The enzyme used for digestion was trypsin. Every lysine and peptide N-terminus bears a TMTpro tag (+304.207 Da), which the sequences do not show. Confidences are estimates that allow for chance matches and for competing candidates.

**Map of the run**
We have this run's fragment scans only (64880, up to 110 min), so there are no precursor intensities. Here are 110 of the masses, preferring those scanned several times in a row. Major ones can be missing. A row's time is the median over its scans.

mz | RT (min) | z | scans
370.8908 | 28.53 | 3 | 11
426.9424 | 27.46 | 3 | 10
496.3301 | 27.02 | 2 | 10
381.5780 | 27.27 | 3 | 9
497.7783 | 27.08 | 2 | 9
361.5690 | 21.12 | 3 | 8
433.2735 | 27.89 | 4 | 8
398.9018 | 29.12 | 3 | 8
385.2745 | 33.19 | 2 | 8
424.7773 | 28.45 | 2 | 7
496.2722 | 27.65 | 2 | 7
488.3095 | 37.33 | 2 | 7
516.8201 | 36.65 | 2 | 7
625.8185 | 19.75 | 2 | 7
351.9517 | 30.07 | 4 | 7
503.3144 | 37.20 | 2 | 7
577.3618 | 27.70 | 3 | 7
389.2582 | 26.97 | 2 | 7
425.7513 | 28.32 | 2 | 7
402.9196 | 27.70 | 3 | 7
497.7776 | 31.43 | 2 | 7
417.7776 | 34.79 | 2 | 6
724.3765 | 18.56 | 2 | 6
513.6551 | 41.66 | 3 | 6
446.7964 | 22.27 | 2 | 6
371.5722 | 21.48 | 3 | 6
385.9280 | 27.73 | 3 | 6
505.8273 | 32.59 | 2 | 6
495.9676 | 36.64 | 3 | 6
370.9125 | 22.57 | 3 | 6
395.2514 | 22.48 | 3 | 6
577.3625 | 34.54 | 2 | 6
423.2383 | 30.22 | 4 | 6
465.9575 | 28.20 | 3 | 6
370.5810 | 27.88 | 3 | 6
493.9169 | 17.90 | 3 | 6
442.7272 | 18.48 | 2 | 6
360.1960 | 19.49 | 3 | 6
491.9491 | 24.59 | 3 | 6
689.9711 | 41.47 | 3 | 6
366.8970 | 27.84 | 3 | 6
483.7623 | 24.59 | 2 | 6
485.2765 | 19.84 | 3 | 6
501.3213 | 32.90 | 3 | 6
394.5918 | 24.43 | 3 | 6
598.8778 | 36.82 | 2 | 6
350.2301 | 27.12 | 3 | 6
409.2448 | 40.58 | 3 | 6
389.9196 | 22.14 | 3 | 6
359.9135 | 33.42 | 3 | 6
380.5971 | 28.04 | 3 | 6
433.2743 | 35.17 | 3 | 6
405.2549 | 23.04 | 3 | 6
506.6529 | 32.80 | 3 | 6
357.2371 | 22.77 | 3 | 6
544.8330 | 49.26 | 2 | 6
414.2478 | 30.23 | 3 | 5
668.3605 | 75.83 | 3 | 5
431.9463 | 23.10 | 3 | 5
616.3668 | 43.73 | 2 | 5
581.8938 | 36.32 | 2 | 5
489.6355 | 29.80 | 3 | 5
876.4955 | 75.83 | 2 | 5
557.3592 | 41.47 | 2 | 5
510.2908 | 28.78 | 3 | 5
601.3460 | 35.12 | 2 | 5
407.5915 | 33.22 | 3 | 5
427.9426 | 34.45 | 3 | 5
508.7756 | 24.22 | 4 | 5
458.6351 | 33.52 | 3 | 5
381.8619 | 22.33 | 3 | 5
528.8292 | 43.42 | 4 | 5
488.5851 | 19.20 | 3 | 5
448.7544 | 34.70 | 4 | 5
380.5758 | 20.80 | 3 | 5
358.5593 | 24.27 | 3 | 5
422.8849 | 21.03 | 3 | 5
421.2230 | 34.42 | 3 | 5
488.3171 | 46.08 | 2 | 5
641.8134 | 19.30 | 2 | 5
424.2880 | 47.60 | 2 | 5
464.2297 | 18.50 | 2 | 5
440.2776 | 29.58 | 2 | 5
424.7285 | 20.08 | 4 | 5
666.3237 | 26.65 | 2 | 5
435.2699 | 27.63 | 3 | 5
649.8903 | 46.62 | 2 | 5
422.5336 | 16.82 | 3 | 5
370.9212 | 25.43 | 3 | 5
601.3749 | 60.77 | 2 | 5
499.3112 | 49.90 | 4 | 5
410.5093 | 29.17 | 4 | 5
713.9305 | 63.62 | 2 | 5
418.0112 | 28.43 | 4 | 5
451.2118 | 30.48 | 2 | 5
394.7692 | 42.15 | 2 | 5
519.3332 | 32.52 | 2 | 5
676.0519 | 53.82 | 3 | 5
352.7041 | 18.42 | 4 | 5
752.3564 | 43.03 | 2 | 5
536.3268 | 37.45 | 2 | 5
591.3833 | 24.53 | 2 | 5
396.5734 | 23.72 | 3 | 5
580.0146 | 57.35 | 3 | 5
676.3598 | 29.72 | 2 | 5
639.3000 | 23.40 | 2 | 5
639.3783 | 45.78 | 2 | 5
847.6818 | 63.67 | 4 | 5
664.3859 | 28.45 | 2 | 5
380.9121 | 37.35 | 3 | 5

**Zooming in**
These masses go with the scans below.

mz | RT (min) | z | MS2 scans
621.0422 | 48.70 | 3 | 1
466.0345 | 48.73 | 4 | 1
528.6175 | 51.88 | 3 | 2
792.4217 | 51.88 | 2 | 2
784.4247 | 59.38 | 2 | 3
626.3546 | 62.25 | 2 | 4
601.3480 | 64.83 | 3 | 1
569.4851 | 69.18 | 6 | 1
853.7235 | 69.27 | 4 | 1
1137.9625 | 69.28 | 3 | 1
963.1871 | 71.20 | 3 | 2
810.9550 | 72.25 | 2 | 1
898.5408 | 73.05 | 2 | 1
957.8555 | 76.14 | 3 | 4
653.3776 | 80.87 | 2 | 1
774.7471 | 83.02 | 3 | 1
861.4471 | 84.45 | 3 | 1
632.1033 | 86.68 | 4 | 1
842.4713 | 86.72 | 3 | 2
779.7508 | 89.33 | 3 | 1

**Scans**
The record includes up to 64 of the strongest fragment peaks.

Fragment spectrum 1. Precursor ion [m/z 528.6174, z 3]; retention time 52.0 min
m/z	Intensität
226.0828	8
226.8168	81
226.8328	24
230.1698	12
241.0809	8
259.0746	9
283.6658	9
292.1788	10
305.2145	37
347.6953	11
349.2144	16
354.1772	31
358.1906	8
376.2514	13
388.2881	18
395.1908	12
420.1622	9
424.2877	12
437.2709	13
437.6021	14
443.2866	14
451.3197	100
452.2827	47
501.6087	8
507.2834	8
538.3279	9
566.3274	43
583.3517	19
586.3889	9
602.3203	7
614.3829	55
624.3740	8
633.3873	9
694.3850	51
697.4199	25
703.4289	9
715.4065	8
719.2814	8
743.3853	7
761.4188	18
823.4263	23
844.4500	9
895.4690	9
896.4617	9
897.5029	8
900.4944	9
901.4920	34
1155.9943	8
Explained peaks:
305.21,whole tag
424.29,a1
451.32,y1
452.28,b1
507.28,p-CH4SO^3
538.33,a2
566.33,b2
614.38,y2
694.39,b3
697.42,y3-CH4SO
761.42,y3
823.43,b4
Best match: FNQEM(ox)YK (99%)

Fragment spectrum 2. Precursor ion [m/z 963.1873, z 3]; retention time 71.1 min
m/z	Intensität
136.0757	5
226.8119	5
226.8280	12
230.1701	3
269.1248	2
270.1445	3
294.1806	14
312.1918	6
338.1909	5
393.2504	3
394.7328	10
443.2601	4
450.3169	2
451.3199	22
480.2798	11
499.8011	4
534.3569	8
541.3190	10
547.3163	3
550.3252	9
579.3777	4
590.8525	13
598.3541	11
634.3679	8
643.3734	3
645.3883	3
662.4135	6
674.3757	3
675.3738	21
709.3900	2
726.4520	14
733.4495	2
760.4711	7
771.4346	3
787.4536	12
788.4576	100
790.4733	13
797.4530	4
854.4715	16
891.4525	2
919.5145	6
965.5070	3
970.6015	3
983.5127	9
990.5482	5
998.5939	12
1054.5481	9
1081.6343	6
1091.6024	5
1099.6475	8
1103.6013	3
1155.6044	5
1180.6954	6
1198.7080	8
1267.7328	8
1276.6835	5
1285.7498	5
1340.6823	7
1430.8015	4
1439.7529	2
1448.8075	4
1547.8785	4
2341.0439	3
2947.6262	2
Explained peaks:
136.08,imm(Y)
294.18,internal-PLT-H2O
312.19,internal-PLT
451.32,y1
534.36,y2-CH4SO
547.32,b2
598.35,y2
662.41,y3-CH4SO
675.37,b3
709.39,y3-NH3
733.45,y4-CH4SO
771.43,b4-NH3
788.46,b4
790.47,y5-CH4SO
797.45,y4
854.47,y5
919.51,y6-CH4SO
965.51,y6-H2O
970.60,a6
983.51,y6
990.55,y7-CH4SO
998.59,b6
1054.55,y7
1081.63,b7-H2O
1091.60,y8-CH4SO
1099.65,b7
1155.60,y8
1180.70,b8-H2O
1198.71,b8
1267.73,b9-H2O
1276.68,y10-CH4SO
1285.75,b9
1340.68,y10
1430.80,b10-H2O
1439.75,y11
1448.81,b10
1547.88,b11
Best match: NQQLPLTVSYVGQTAEGAQM(ox)K (99%)

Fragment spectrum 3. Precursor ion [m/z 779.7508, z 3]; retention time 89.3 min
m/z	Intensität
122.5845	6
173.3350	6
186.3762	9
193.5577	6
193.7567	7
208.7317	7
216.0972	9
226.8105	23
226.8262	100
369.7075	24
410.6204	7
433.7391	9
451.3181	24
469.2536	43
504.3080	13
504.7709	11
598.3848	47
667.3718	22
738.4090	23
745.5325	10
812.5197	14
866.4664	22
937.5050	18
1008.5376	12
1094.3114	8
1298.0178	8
Explained peaks:
451.32,y1
504.31,b2
598.38,y2
667.37,b3
738.41,b4
812.52,y4
866.47,b5
937.51,b6
1008.54,b7
Best match: AQYAQAADEAMATLFK (99%)

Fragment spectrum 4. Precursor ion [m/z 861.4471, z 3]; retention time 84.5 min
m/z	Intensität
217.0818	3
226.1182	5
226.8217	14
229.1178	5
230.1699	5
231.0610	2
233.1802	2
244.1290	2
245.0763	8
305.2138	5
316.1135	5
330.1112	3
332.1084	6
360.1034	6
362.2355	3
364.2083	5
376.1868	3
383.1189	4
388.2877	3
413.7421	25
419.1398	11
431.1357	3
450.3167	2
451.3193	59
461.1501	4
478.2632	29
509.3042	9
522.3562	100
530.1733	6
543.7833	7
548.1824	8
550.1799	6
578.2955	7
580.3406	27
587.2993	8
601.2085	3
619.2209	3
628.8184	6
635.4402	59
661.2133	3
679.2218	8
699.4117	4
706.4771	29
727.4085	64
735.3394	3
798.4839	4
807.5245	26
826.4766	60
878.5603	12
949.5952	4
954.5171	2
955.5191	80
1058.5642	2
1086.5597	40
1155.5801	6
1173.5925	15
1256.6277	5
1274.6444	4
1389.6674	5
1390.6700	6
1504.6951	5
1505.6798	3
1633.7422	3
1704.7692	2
Explained peaks:
217.08,internal-TD
226.12,internal-AAT-H2O
229.12,internal-VE
231.06,internal-DD
244.13,internal-AAT
245.08,internal-DE
305.21,whole tag
316.11,internal-DEA
332.11,internal-TDD
360.10,internal-DDE
362.24,b1
376.19,internal-FVE
419.14,internal-STDD
451.32,y1
461.15,internal-TDDE
509.30,b2
522.36,y2
580.34,b3
635.44,y3
699.41,a4
706.48,y4
727.41,b4
798.48,a5
807.52,y5
826.48,b5
878.56,y6
949.60,y7
955.52,b6
1058.56,a7
1086.56,b7
1155.58,b8-H2O
1173.59,b8
1256.63,b9-H2O
1274.64,b9
1389.67,b10
1390.67,b10 M+1
1504.70,b11
1633.74,b12
1704.77,b13
Best match: GFAFVEMSTDDEAATAIAK (99%)

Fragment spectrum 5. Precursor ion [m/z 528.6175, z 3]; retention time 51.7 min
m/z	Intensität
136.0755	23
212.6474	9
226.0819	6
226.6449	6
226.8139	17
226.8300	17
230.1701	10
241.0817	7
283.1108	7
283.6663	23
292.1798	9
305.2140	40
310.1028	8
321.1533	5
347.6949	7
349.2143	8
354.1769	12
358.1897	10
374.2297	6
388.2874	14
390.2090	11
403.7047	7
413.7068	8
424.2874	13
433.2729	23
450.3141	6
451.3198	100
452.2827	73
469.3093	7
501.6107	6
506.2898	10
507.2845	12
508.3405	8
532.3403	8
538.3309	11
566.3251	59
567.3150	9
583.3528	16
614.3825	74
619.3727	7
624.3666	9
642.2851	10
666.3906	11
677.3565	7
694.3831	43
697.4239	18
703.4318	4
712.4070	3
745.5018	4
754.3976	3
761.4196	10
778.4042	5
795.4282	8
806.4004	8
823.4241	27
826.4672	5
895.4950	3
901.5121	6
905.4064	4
The same precursor as scan 1 and at about the same time. Shared peaks include scan 1's b1, b2, b3, b4, y1, y2 and y3.
Explained peaks:
136.08,imm(Y)
305.21,whole tag
424.29,a1
451.32,y1
452.28,b1
507.28,p-CH4SO^3
538.33,a2
566.33,b2
614.38,y2
666.39,a3
677.36,b3-NH3
694.38,b3
697.42,y3-CH4SO
761.42,y3
795.43,a4
806.40,b4-NH3
823.42,b4
826.47,y4-CH4SO
Best match: FNQEM(ox)YK (99%)

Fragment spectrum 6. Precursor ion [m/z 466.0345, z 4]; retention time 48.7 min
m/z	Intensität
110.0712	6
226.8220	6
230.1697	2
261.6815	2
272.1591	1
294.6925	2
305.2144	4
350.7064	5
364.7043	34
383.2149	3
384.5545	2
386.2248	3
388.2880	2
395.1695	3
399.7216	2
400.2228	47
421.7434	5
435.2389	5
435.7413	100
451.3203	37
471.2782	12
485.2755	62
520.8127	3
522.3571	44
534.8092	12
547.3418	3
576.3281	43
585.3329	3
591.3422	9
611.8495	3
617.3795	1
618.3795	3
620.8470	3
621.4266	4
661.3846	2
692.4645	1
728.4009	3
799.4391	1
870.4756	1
Explained peaks:
110.07,imm(H)
261.68,y2^2
272.16,internal-VTA
305.21,whole tag
364.70,b5^2
400.22,b6^2
435.74,b7^2
451.32,y1
485.28,b8^2
522.36,y2
534.81,b9^2
576.33,b10-H2O^2
585.33,b10^2
591.34,b4
611.85,b11-H2O^2
620.85,b11^2
621.43,y3
661.38,b12-H2O^2
692.46,y4
728.40,b5
799.44,b6
870.48,b7
Best match: TGGAHAAVVTAVAK (99%)

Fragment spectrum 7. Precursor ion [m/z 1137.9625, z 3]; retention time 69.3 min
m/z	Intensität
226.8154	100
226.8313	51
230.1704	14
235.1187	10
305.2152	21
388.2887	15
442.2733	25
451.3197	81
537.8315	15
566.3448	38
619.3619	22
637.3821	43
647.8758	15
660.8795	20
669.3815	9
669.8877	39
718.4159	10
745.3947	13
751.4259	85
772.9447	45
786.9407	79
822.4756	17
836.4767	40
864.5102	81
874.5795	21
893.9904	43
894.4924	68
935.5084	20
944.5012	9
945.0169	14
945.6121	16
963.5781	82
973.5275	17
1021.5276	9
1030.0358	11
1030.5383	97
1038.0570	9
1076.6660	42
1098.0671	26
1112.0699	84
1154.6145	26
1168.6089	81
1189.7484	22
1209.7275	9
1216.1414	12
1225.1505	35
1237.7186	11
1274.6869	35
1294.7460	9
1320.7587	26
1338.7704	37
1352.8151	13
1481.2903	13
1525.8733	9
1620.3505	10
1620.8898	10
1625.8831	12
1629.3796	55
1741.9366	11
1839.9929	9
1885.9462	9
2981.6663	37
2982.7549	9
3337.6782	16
Explained peaks:
235.12,internal-PH
305.22,whole tag
442.27,b1
451.32,y1
537.83,b4^2
566.34,y2
619.36,b5^2
637.38,y3
660.88,b6-H2O^2
669.89,b6^2
718.42,b7^2
751.43,y4
786.94,b8^2
836.48,b9^2
864.51,y5
874.58,b2
893.99,b10^2
894.49,b10^2 M+1
935.51,b11-H2O^2
945.61,b3
963.58,y6
1021.53,b13-H2O^2
1030.54,b13^2
1076.67,y7
1112.07,b14^2
1168.61,b15^2
1189.75,y8
1209.73,a5
1216.14,b16-H2O^2
1225.15,b16^2
1237.72,b5
1274.69,b17^2
1320.76,b6-H2O
1338.77,b6
1352.82,y9
1481.29,b21^2
1839.99,y14
Best match: HKAEYTPHVDTGDYIIVLNADK (99%)

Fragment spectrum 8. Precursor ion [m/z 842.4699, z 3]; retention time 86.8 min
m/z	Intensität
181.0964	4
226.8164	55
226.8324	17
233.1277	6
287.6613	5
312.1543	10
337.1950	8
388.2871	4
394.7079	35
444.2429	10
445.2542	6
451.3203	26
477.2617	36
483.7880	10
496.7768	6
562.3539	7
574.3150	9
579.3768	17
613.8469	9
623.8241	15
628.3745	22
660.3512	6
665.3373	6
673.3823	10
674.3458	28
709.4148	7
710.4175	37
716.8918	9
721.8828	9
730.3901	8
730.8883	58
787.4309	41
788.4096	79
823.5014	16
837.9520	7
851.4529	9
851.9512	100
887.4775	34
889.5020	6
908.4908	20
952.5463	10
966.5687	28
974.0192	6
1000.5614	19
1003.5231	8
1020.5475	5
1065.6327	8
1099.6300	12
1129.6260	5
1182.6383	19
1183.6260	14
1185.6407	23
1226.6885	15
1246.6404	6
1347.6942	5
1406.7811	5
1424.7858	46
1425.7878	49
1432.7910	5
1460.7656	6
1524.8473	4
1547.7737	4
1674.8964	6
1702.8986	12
Explained peaks:
445.25,b5^2
451.32,y1
562.35,y2-NH3
579.38,y2
623.82,b8^2
665.34,b9-H2O^2
674.35,b9^2
710.42,y3
721.88,b10-H2O^2
730.89,b10^2
787.43,b11^2
823.50,y4
851.95,b12^2
889.50,b5
908.49,b13^2
952.55,y5
974.02,b14^2
1003.52,b6-NH3
1020.55,b6
1065.63,y6
1246.64,b8
1347.69,b9
1460.77,b10
1674.90,a12
1702.90,b12
Best match: IERGEMPETLLEIMQK (99%)

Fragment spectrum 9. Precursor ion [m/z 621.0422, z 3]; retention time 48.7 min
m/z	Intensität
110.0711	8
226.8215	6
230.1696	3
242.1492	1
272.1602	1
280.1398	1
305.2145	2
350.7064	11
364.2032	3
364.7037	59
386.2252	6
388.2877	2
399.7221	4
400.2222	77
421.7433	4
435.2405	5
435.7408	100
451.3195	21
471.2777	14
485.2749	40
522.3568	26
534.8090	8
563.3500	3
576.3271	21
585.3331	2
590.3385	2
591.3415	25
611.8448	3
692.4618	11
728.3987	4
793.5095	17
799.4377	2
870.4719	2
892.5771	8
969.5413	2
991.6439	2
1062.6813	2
Same neutral mass as scan 6, at another charge and at about the same time. The peaks in common include scan 6's b7, b7^2, b8^2, b9^2, b10^2, y1, y2 and y4.
Explained peaks:
110.07,imm(H)
242.15,internal-AAV
272.16,internal-VTA
280.14,internal-AHA
305.21,whole tag
364.70,b5^2
400.22,b6^2
435.74,b7^2
451.32,y1
485.27,b8^2
522.36,y2
534.81,b9^2
563.35,a4
576.33,b10-H2O^2
585.33,b10^2
591.34,b4
611.84,b11-H2O^2
692.46,y4
728.40,b5
793.51,y5
799.44,b6
870.47,b7
892.58,y6
969.54,b8
991.64,y7
1062.68,y8
Best match: TGGAHAAVVTAVAK (99%)

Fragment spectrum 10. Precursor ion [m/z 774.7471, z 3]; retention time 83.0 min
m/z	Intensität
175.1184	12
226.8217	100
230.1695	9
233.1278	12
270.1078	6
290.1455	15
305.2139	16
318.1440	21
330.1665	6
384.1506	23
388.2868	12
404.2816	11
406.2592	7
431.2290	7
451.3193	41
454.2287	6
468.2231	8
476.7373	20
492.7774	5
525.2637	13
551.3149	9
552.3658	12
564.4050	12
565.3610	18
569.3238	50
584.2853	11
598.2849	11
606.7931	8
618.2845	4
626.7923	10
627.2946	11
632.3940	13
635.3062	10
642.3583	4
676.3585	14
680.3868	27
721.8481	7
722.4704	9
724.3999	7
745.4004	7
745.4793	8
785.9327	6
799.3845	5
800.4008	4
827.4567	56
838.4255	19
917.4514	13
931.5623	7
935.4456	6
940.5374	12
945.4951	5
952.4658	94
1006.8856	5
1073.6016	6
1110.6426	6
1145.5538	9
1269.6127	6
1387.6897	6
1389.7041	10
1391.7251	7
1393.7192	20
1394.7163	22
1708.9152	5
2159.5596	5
Explained peaks:
270.11,internal-PGD
305.21,whole tag
318.14,internal-YPG
384.15,internal-PGDN
406.26,b1
431.23,internal-PYGL
451.32,y1
551.31,b2-H2O
565.36,y2
569.32,b2
680.39,y3
827.46,y4
838.43,b5
935.45,b6-NH3
940.54,y5
952.47,b6
1110.64,y7
1269.61,b9
Best match: TYPGDNPYGLIFDNK (99%)

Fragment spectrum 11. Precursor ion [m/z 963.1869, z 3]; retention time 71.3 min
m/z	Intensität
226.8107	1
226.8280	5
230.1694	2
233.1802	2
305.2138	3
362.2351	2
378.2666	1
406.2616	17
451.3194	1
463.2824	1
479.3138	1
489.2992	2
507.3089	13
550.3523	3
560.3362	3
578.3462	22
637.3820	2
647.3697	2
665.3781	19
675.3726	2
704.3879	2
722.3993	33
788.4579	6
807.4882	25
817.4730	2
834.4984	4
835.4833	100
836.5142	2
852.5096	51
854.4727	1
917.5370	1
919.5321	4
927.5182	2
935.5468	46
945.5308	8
Same precursor as scan 2 and at about the same time. The peaks in common include that scan's b3, b4, y1 and y5.
Explained peaks:
305.21,whole tag
451.32,y1
647.37,a3
675.37,b3
788.46,b4
854.47,y5
Best match: NQQLPLTVSYVGQTAEGAQM(ox)K (60%)

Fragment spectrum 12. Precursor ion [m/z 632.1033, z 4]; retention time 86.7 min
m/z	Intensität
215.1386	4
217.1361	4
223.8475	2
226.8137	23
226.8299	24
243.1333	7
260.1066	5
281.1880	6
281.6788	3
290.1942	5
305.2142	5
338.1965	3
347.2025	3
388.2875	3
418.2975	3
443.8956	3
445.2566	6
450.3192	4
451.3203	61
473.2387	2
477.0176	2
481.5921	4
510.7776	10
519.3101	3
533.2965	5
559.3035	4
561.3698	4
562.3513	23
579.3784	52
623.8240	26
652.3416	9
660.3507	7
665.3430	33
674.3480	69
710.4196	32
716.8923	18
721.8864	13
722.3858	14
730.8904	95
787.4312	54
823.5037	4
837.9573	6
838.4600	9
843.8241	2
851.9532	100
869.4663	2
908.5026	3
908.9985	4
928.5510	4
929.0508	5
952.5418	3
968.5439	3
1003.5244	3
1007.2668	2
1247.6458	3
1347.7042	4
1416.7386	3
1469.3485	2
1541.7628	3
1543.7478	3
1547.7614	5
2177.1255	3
The same neutral mass as scan 8, at another charge and at about the same time. Recurring here: that scan's b11^2, b12^2, b13^2, y1, y2, y3, y4 and y5.
Explained peaks:
215.14,internal-TL
243.13,internal-LE
260.11,internal-MQ
281.68,y2-NH3^2
290.19,y2^2
305.21,whole tag
347.20,y3-NH3^2
418.30,b1
445.26,b5^2
451.32,y1
510.78,b6^2
559.30,b7^2
561.37,y2-H2O
562.35,y2-NH3
579.38,y2
623.82,b8^2
665.34,b9-H2O^2
674.35,b9^2
710.42,y3
721.89,b10-H2O^2
722.39,b10-H2O^2 M+1
730.89,b10^2
787.43,b11^2
823.50,y4
851.95,b12^2
908.50,b13^2
909.00,b13^2 M+1
952.54,y5
1003.52,b6-NH3
Best match: IERGEMPETLLEIMQK (99%)

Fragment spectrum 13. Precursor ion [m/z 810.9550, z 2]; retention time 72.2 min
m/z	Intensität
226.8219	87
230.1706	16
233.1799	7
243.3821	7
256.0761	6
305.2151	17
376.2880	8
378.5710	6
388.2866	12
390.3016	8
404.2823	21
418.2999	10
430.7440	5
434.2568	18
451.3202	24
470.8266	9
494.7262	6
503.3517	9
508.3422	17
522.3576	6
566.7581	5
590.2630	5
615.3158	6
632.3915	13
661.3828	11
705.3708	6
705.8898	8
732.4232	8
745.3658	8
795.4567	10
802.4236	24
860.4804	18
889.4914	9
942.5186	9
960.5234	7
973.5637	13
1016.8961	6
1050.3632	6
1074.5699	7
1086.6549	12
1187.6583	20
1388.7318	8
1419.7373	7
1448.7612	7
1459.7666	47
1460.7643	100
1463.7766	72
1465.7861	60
Explained peaks:
305.22,whole tag
434.26,b1
661.38,b3
732.42,b4
860.48,b5
889.49,y7
942.52,y8-H2O
960.52,y8
973.56,b6
1074.57,y9
1086.65,b7
1187.66,y10
Best match: ELNAQILQMTR (99%)

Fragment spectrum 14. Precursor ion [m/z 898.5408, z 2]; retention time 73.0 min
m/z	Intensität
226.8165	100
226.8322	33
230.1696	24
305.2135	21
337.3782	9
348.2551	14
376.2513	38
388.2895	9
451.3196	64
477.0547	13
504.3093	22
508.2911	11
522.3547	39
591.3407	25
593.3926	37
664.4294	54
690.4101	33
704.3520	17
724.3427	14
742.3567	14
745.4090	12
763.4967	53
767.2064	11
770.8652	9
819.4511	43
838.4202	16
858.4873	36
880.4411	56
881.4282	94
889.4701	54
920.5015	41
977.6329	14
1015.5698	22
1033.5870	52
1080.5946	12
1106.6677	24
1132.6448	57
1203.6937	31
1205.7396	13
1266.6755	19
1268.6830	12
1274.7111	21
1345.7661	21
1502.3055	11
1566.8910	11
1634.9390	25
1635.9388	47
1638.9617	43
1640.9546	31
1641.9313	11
Explained peaks:
305.21,whole tag
348.26,a1
376.25,b1
451.32,y1
504.31,b2
522.35,y2
591.34,b3
593.39,y3
664.43,y4
690.41,b4
763.50,y5
819.45,b5
920.50,b6
977.63,y7
1015.57,b7-H2O
1033.59,b7
1106.67,y8
1132.64,b8
1203.69,b9
1205.74,y9
1274.71,b10
1345.77,b11
Best match: AQSVETIVAAAK (99%)

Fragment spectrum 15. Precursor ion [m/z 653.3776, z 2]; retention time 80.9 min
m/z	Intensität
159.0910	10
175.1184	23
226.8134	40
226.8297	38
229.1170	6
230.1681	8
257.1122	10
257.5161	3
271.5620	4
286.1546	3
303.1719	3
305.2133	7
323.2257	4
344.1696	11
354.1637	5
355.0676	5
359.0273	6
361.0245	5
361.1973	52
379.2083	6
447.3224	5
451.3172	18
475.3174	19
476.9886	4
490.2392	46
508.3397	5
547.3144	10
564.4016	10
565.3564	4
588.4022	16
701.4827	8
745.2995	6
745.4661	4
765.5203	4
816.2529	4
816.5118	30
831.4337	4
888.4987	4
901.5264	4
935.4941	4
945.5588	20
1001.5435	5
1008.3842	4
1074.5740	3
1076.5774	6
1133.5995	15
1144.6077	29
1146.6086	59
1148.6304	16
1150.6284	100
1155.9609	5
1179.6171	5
Explained peaks:
159.09,imm(W)
175.12,y1
305.21,whole tag
344.17,y2-NH3
361.20,y2
447.32,a2
475.32,b2
490.24,y3
588.40,b3
701.48,b4
816.51,b5
831.43,y6
945.56,b6
Best match: GLLLDEWR (99%)

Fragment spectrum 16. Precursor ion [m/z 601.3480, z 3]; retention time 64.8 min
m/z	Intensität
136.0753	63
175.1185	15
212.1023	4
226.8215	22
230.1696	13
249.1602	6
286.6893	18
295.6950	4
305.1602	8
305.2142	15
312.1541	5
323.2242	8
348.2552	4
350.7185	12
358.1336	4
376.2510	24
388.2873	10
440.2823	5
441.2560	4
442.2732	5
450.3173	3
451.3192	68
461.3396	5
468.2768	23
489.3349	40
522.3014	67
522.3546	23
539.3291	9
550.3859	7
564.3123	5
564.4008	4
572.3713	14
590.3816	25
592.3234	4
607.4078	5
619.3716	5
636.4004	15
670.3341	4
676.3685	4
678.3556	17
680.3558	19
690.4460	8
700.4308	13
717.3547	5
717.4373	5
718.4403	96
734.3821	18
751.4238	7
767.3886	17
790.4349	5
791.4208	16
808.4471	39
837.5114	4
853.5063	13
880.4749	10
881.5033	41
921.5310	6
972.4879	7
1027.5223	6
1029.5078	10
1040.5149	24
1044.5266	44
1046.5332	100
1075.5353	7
Explained peaks:
136.08,imm(Y)
305.21,whole tag
348.26,a1
358.13,internal-GDNA
376.25,b1
451.32,y1
461.34,a2
489.33,b2
522.35,y2
572.37,b3-H2O
590.38,b3
619.37,y3-NH3
636.40,y3
690.45,a4
700.43,b4-H2O
718.44,b4
751.42,y4
790.43,y5-H2O
791.42,y5-NH3
808.45,y5
853.51,a5
881.50,b5
921.53,y6
Best match: AITQYIGDNAK (99%)
Probable co-eluting peptide: YPDSIFR (2+, m/z 601.33): y1 175.12, y4 522.30, b3 680.36, y6 734.38, b4 767.39, b5 880.47

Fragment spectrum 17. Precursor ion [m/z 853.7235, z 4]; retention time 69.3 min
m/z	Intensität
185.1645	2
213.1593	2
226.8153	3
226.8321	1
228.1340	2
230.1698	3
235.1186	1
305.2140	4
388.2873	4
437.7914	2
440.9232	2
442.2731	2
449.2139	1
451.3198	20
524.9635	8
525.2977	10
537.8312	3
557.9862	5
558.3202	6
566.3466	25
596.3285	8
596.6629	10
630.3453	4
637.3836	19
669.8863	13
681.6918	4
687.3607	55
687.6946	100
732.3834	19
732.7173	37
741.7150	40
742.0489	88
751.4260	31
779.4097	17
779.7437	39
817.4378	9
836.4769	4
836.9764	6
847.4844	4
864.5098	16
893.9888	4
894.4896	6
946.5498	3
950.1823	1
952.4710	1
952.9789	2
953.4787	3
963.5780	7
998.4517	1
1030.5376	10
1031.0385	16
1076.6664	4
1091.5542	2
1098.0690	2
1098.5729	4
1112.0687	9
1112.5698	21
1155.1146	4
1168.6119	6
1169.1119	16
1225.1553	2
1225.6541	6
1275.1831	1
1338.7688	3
The same neutral mass as scan 7, in a different charge state and at about the same time. The peaks in common include that scan's b16^2, y1, y2, y3, y4, y5, y6 and y7.
Explained peaks:
185.16,internal-IV-CO
213.16,internal-IV
228.13,internal-LN
235.12,internal-PH
305.21,whole tag
437.79,b2^2
442.27,b1
449.21,internal-PHVD
451.32,y1
524.96,b8^3
525.30,b8^3 M+1
537.83,b4^2
557.99,b9^3
558.32,b9^3 M+1
566.35,y2
596.33,b10^3
596.66,b10^3 M+1
637.38,y3
669.89,b6^2
687.36,b13^3
687.69,b13^3 M+1
741.72,b14^3
742.05,b14^3 M+1
751.43,y4
779.41,b15^3
779.74,b15^3 M+1
836.48,b9^2
836.98,b9^2 M+1
847.48,y5-NH3
864.51,y5
893.99,b10^2
894.49,b10^2 M+1
946.55,y6-NH3
963.58,y6
1030.54,b13^2
1031.04,b13^2 M+1
1076.67,y7
1112.07,b14^2
1112.57,b14^2 M+1
1168.61,b15^2
1169.11,b15^2 M+1
1225.16,b16^2
1338.77,b6
Best match: HKAEYTPHVDTGDYIIVLNADK (99%)

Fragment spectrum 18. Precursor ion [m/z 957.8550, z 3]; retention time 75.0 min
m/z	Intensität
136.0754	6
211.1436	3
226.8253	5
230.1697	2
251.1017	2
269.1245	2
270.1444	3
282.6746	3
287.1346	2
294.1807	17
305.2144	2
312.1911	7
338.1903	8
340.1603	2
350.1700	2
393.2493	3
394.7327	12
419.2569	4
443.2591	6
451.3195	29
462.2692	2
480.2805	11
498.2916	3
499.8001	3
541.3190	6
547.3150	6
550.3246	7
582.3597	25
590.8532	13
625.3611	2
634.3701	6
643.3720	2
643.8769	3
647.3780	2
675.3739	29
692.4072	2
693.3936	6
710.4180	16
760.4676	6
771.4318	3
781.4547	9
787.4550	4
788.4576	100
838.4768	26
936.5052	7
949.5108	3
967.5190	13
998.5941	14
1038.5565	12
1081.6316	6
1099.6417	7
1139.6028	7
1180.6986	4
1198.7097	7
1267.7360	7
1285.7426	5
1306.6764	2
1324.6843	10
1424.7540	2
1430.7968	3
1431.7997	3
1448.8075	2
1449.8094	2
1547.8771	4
Against scan 2, the neutral mass is about 16.00 Da lighter. Shared peaks include scan 2's b4, b6, b7, b8, b9, b10, b11 and y1. Shifted by that mass: that scan's y2 to 582.36, y4 to 781.45, y5 to 838.48, y6 to 967.52, y7 to 1038.56.
Explained peaks:
136.08,imm(Y)
211.14,internal-LP
251.10,internal-SY
269.12,internal-GQT-H2O
287.13,internal-GQT
294.18,internal-PLT-H2O
305.21,whole tag
312.19,internal-PLT
350.17,internal-VSY
419.26,b1
451.32,y1
498.29,internal-PLTVS
547.32,b2
582.36,y2
647.38,a3
675.37,b3
692.41,y3-H2O
693.39,y3-NH3
710.42,y3
760.47,a4
771.43,b4-NH3
781.45,y4
788.46,b4
838.48,y5
949.51,y6-H2O
967.52,y6
998.59,b6
1038.56,y7
1081.63,b7-H2O
1099.64,b7
1139.60,y8
1180.70,b8-H2O
1198.71,b8
1267.74,b9-H2O
1285.74,b9
1306.68,y10-H2O
1324.68,y10
1430.80,b10-H2O
1431.80,b10-H2O M+1
1448.81,b10
1449.81,b10 M+1
1547.88,b11
Best match: NQQLPLTVSYVGQTAEGAQMK (99%)

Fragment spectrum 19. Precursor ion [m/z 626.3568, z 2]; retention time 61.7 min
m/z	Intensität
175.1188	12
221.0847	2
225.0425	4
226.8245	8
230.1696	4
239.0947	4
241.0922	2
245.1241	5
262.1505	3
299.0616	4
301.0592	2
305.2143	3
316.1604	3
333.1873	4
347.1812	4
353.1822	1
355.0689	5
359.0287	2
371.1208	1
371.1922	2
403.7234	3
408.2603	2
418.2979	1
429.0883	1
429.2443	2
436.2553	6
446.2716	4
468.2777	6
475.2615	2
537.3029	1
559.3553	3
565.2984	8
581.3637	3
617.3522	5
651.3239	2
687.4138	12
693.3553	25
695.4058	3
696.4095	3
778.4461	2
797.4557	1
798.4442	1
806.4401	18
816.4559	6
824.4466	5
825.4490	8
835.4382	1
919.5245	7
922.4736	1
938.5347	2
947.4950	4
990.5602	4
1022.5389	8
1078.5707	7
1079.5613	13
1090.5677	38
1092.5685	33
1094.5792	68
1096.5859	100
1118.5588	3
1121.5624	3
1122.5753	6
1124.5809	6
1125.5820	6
Explained peaks:
175.12,y1
245.12,y2-NH3
262.15,y2
305.21,whole tag
316.16,y3-NH3
333.19,y3
353.18,internal-EQI-H2O
371.19,internal-EQI
408.26,a1
429.24,y4-NH3
436.26,b1
446.27,y4
537.30,a2
559.36,y5
565.30,b2
617.35,p-H2O^2
687.41,y6
693.36,b3
778.45,a4
798.44,y7-H2O
806.44,b4
816.46,y7
919.52,b5
990.56,b6
Best match: MEQILASR (99%)

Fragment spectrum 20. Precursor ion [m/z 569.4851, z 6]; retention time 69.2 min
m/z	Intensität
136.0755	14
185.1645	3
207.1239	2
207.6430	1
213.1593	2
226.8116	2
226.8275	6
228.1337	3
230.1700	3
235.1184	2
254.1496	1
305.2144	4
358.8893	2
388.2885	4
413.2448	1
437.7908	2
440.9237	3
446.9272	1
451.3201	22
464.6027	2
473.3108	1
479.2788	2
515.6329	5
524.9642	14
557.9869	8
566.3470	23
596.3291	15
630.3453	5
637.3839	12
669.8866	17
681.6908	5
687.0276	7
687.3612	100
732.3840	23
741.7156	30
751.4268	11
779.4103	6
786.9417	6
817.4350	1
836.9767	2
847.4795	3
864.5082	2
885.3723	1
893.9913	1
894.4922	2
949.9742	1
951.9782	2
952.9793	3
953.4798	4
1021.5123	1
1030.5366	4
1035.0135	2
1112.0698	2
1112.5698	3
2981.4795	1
The same neutral mass as scan 7, at another charge and at about the same time. The peaks in common include that scan's b10^2, b13^2, b14^2, y1, y2, y3, y4 and y5.
Explained peaks:
136.08,imm(Y)
185.16,internal-IV-CO
207.12,internal-PH-CO
213.16,internal-IV
228.13,internal-LN
235.12,internal-PH
305.21,whole tag
358.89,b4^3
413.24,b5^3
437.79,b2^2
446.93,b6^3
451.32,y1
473.31,b3^2
479.28,b7^3
524.96,b8^3
557.99,b9^3
566.35,y2
596.33,b10^3
637.38,y3
669.89,b6^2
687.36,b13^3
741.72,b14^3
751.43,y4
779.41,b15^3
786.94,b8^2
847.48,y5-NH3
864.51,y5
893.99,b10^2
894.49,b10^2 M+1
1030.54,b13^2
1112.07,b14^2
1112.57,b14^2 M+1
Best match: HKAEYTPHVDTGDYIIVLNADK (99%)

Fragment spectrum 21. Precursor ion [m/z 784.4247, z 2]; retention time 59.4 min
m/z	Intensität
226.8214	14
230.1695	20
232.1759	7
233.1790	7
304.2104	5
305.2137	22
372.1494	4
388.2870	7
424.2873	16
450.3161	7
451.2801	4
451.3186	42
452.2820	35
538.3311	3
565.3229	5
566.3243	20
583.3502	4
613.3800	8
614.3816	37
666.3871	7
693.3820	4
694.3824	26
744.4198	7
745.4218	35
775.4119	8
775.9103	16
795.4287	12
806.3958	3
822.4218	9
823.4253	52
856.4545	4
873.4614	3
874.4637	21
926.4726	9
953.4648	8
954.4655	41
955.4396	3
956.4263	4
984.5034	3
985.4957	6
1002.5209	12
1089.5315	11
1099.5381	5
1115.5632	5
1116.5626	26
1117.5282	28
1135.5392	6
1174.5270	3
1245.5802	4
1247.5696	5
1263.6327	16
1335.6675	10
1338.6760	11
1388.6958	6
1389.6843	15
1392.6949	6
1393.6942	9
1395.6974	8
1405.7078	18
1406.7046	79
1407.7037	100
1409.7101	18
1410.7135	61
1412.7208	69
Against scan 1, this peptide measures about 16.00 Da lighter. The peaks in common include scan 1's b1, b2, b3, b4, y1 and y2. Moved by the same mass: that scan's y3 to 745.42.
Explained peaks:
305.21,whole tag
372.15,internal-NQE
424.29,a1
451.32,y1
452.28,b1
538.33,a2
566.32,b2
614.38,y2
666.39,a3
694.38,b3
745.42,y3
775.41,p-H2O^2
775.91,p-NH3^2
795.43,a4
806.40,b4-NH3
823.43,b4
856.45,y4-H2O
874.46,y4
926.47,a5
954.47,b5
984.50,y5-H2O
985.50,y5-NH3
1002.52,y5
1089.53,a6
1116.56,y6
1117.53,b6
Best match: FNQEMYK (99%)

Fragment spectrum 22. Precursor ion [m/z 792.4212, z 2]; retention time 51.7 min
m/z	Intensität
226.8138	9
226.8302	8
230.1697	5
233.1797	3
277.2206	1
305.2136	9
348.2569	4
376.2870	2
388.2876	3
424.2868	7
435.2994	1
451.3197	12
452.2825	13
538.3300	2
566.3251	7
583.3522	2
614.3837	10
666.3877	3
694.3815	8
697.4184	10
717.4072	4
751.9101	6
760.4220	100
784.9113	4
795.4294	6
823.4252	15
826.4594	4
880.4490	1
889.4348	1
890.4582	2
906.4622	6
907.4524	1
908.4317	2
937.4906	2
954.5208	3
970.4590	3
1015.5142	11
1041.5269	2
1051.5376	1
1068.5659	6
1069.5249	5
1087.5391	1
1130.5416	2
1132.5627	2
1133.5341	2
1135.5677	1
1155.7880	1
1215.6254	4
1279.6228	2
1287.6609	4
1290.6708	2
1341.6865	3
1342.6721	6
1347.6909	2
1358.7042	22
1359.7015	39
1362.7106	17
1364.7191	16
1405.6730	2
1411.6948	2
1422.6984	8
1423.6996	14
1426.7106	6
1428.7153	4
Same neutral mass as scan 1, at another charge and at about the same time. The peaks in common include that scan's b1, b2, b3, b4, y1 and y2.
Explained peaks:
305.21,whole tag
424.29,a1
451.32,y1
452.28,b1
538.33,a2
566.33,b2
614.38,y2
666.39,a3
694.38,b3
697.42,y3-CH4SO
760.42,p-CH4SO^2
795.43,a4
823.43,b4
826.46,y4-CH4SO
890.46,y4
906.46,b5-CH4SO
954.52,y5-CH4SO
970.46,b5
1068.57,y6-CH4SO
1069.52,b6-CH4SO
1132.56,y6
1133.53,b6
Best match: FNQEM(ox)YK (99%)

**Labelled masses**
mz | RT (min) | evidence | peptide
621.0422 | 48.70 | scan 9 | TGGAHAAVVTAVAK
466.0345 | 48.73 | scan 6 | TGGAHAAVVTAVAK
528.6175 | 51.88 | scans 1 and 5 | FNQEM(ox)YK
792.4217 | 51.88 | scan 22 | FNQEM(ox)YK
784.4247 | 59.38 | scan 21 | FNQEMYK
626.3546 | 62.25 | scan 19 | MEQILASR
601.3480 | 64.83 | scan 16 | AITQYIGDNAK
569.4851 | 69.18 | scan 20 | HKAEYTPHVDTGDYIIVLNADK
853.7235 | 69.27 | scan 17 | HKAEYTPHVDTGDYIIVLNADK
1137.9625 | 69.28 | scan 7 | HKAEYTPHVDTGDYIIVLNADK
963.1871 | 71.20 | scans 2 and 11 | NQQLPLTVSYVGQTAEGAQM(ox)K
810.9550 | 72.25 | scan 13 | ELNAQILQMTR
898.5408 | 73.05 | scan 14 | AQSVETIVAAAK
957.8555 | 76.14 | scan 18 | NQQLPLTVSYVGQTAEGAQMK
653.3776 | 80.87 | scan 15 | GLLLDEWR
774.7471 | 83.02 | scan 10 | TYPGDNPYGLIFDNK
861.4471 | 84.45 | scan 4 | GFAFVEMSTDDEAATAIAK
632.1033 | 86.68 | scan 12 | IERGEMPETLLEIMQK
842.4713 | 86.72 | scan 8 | IERGEMPETLLEIMQK
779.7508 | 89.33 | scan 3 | AQYAQAADEAMATLFK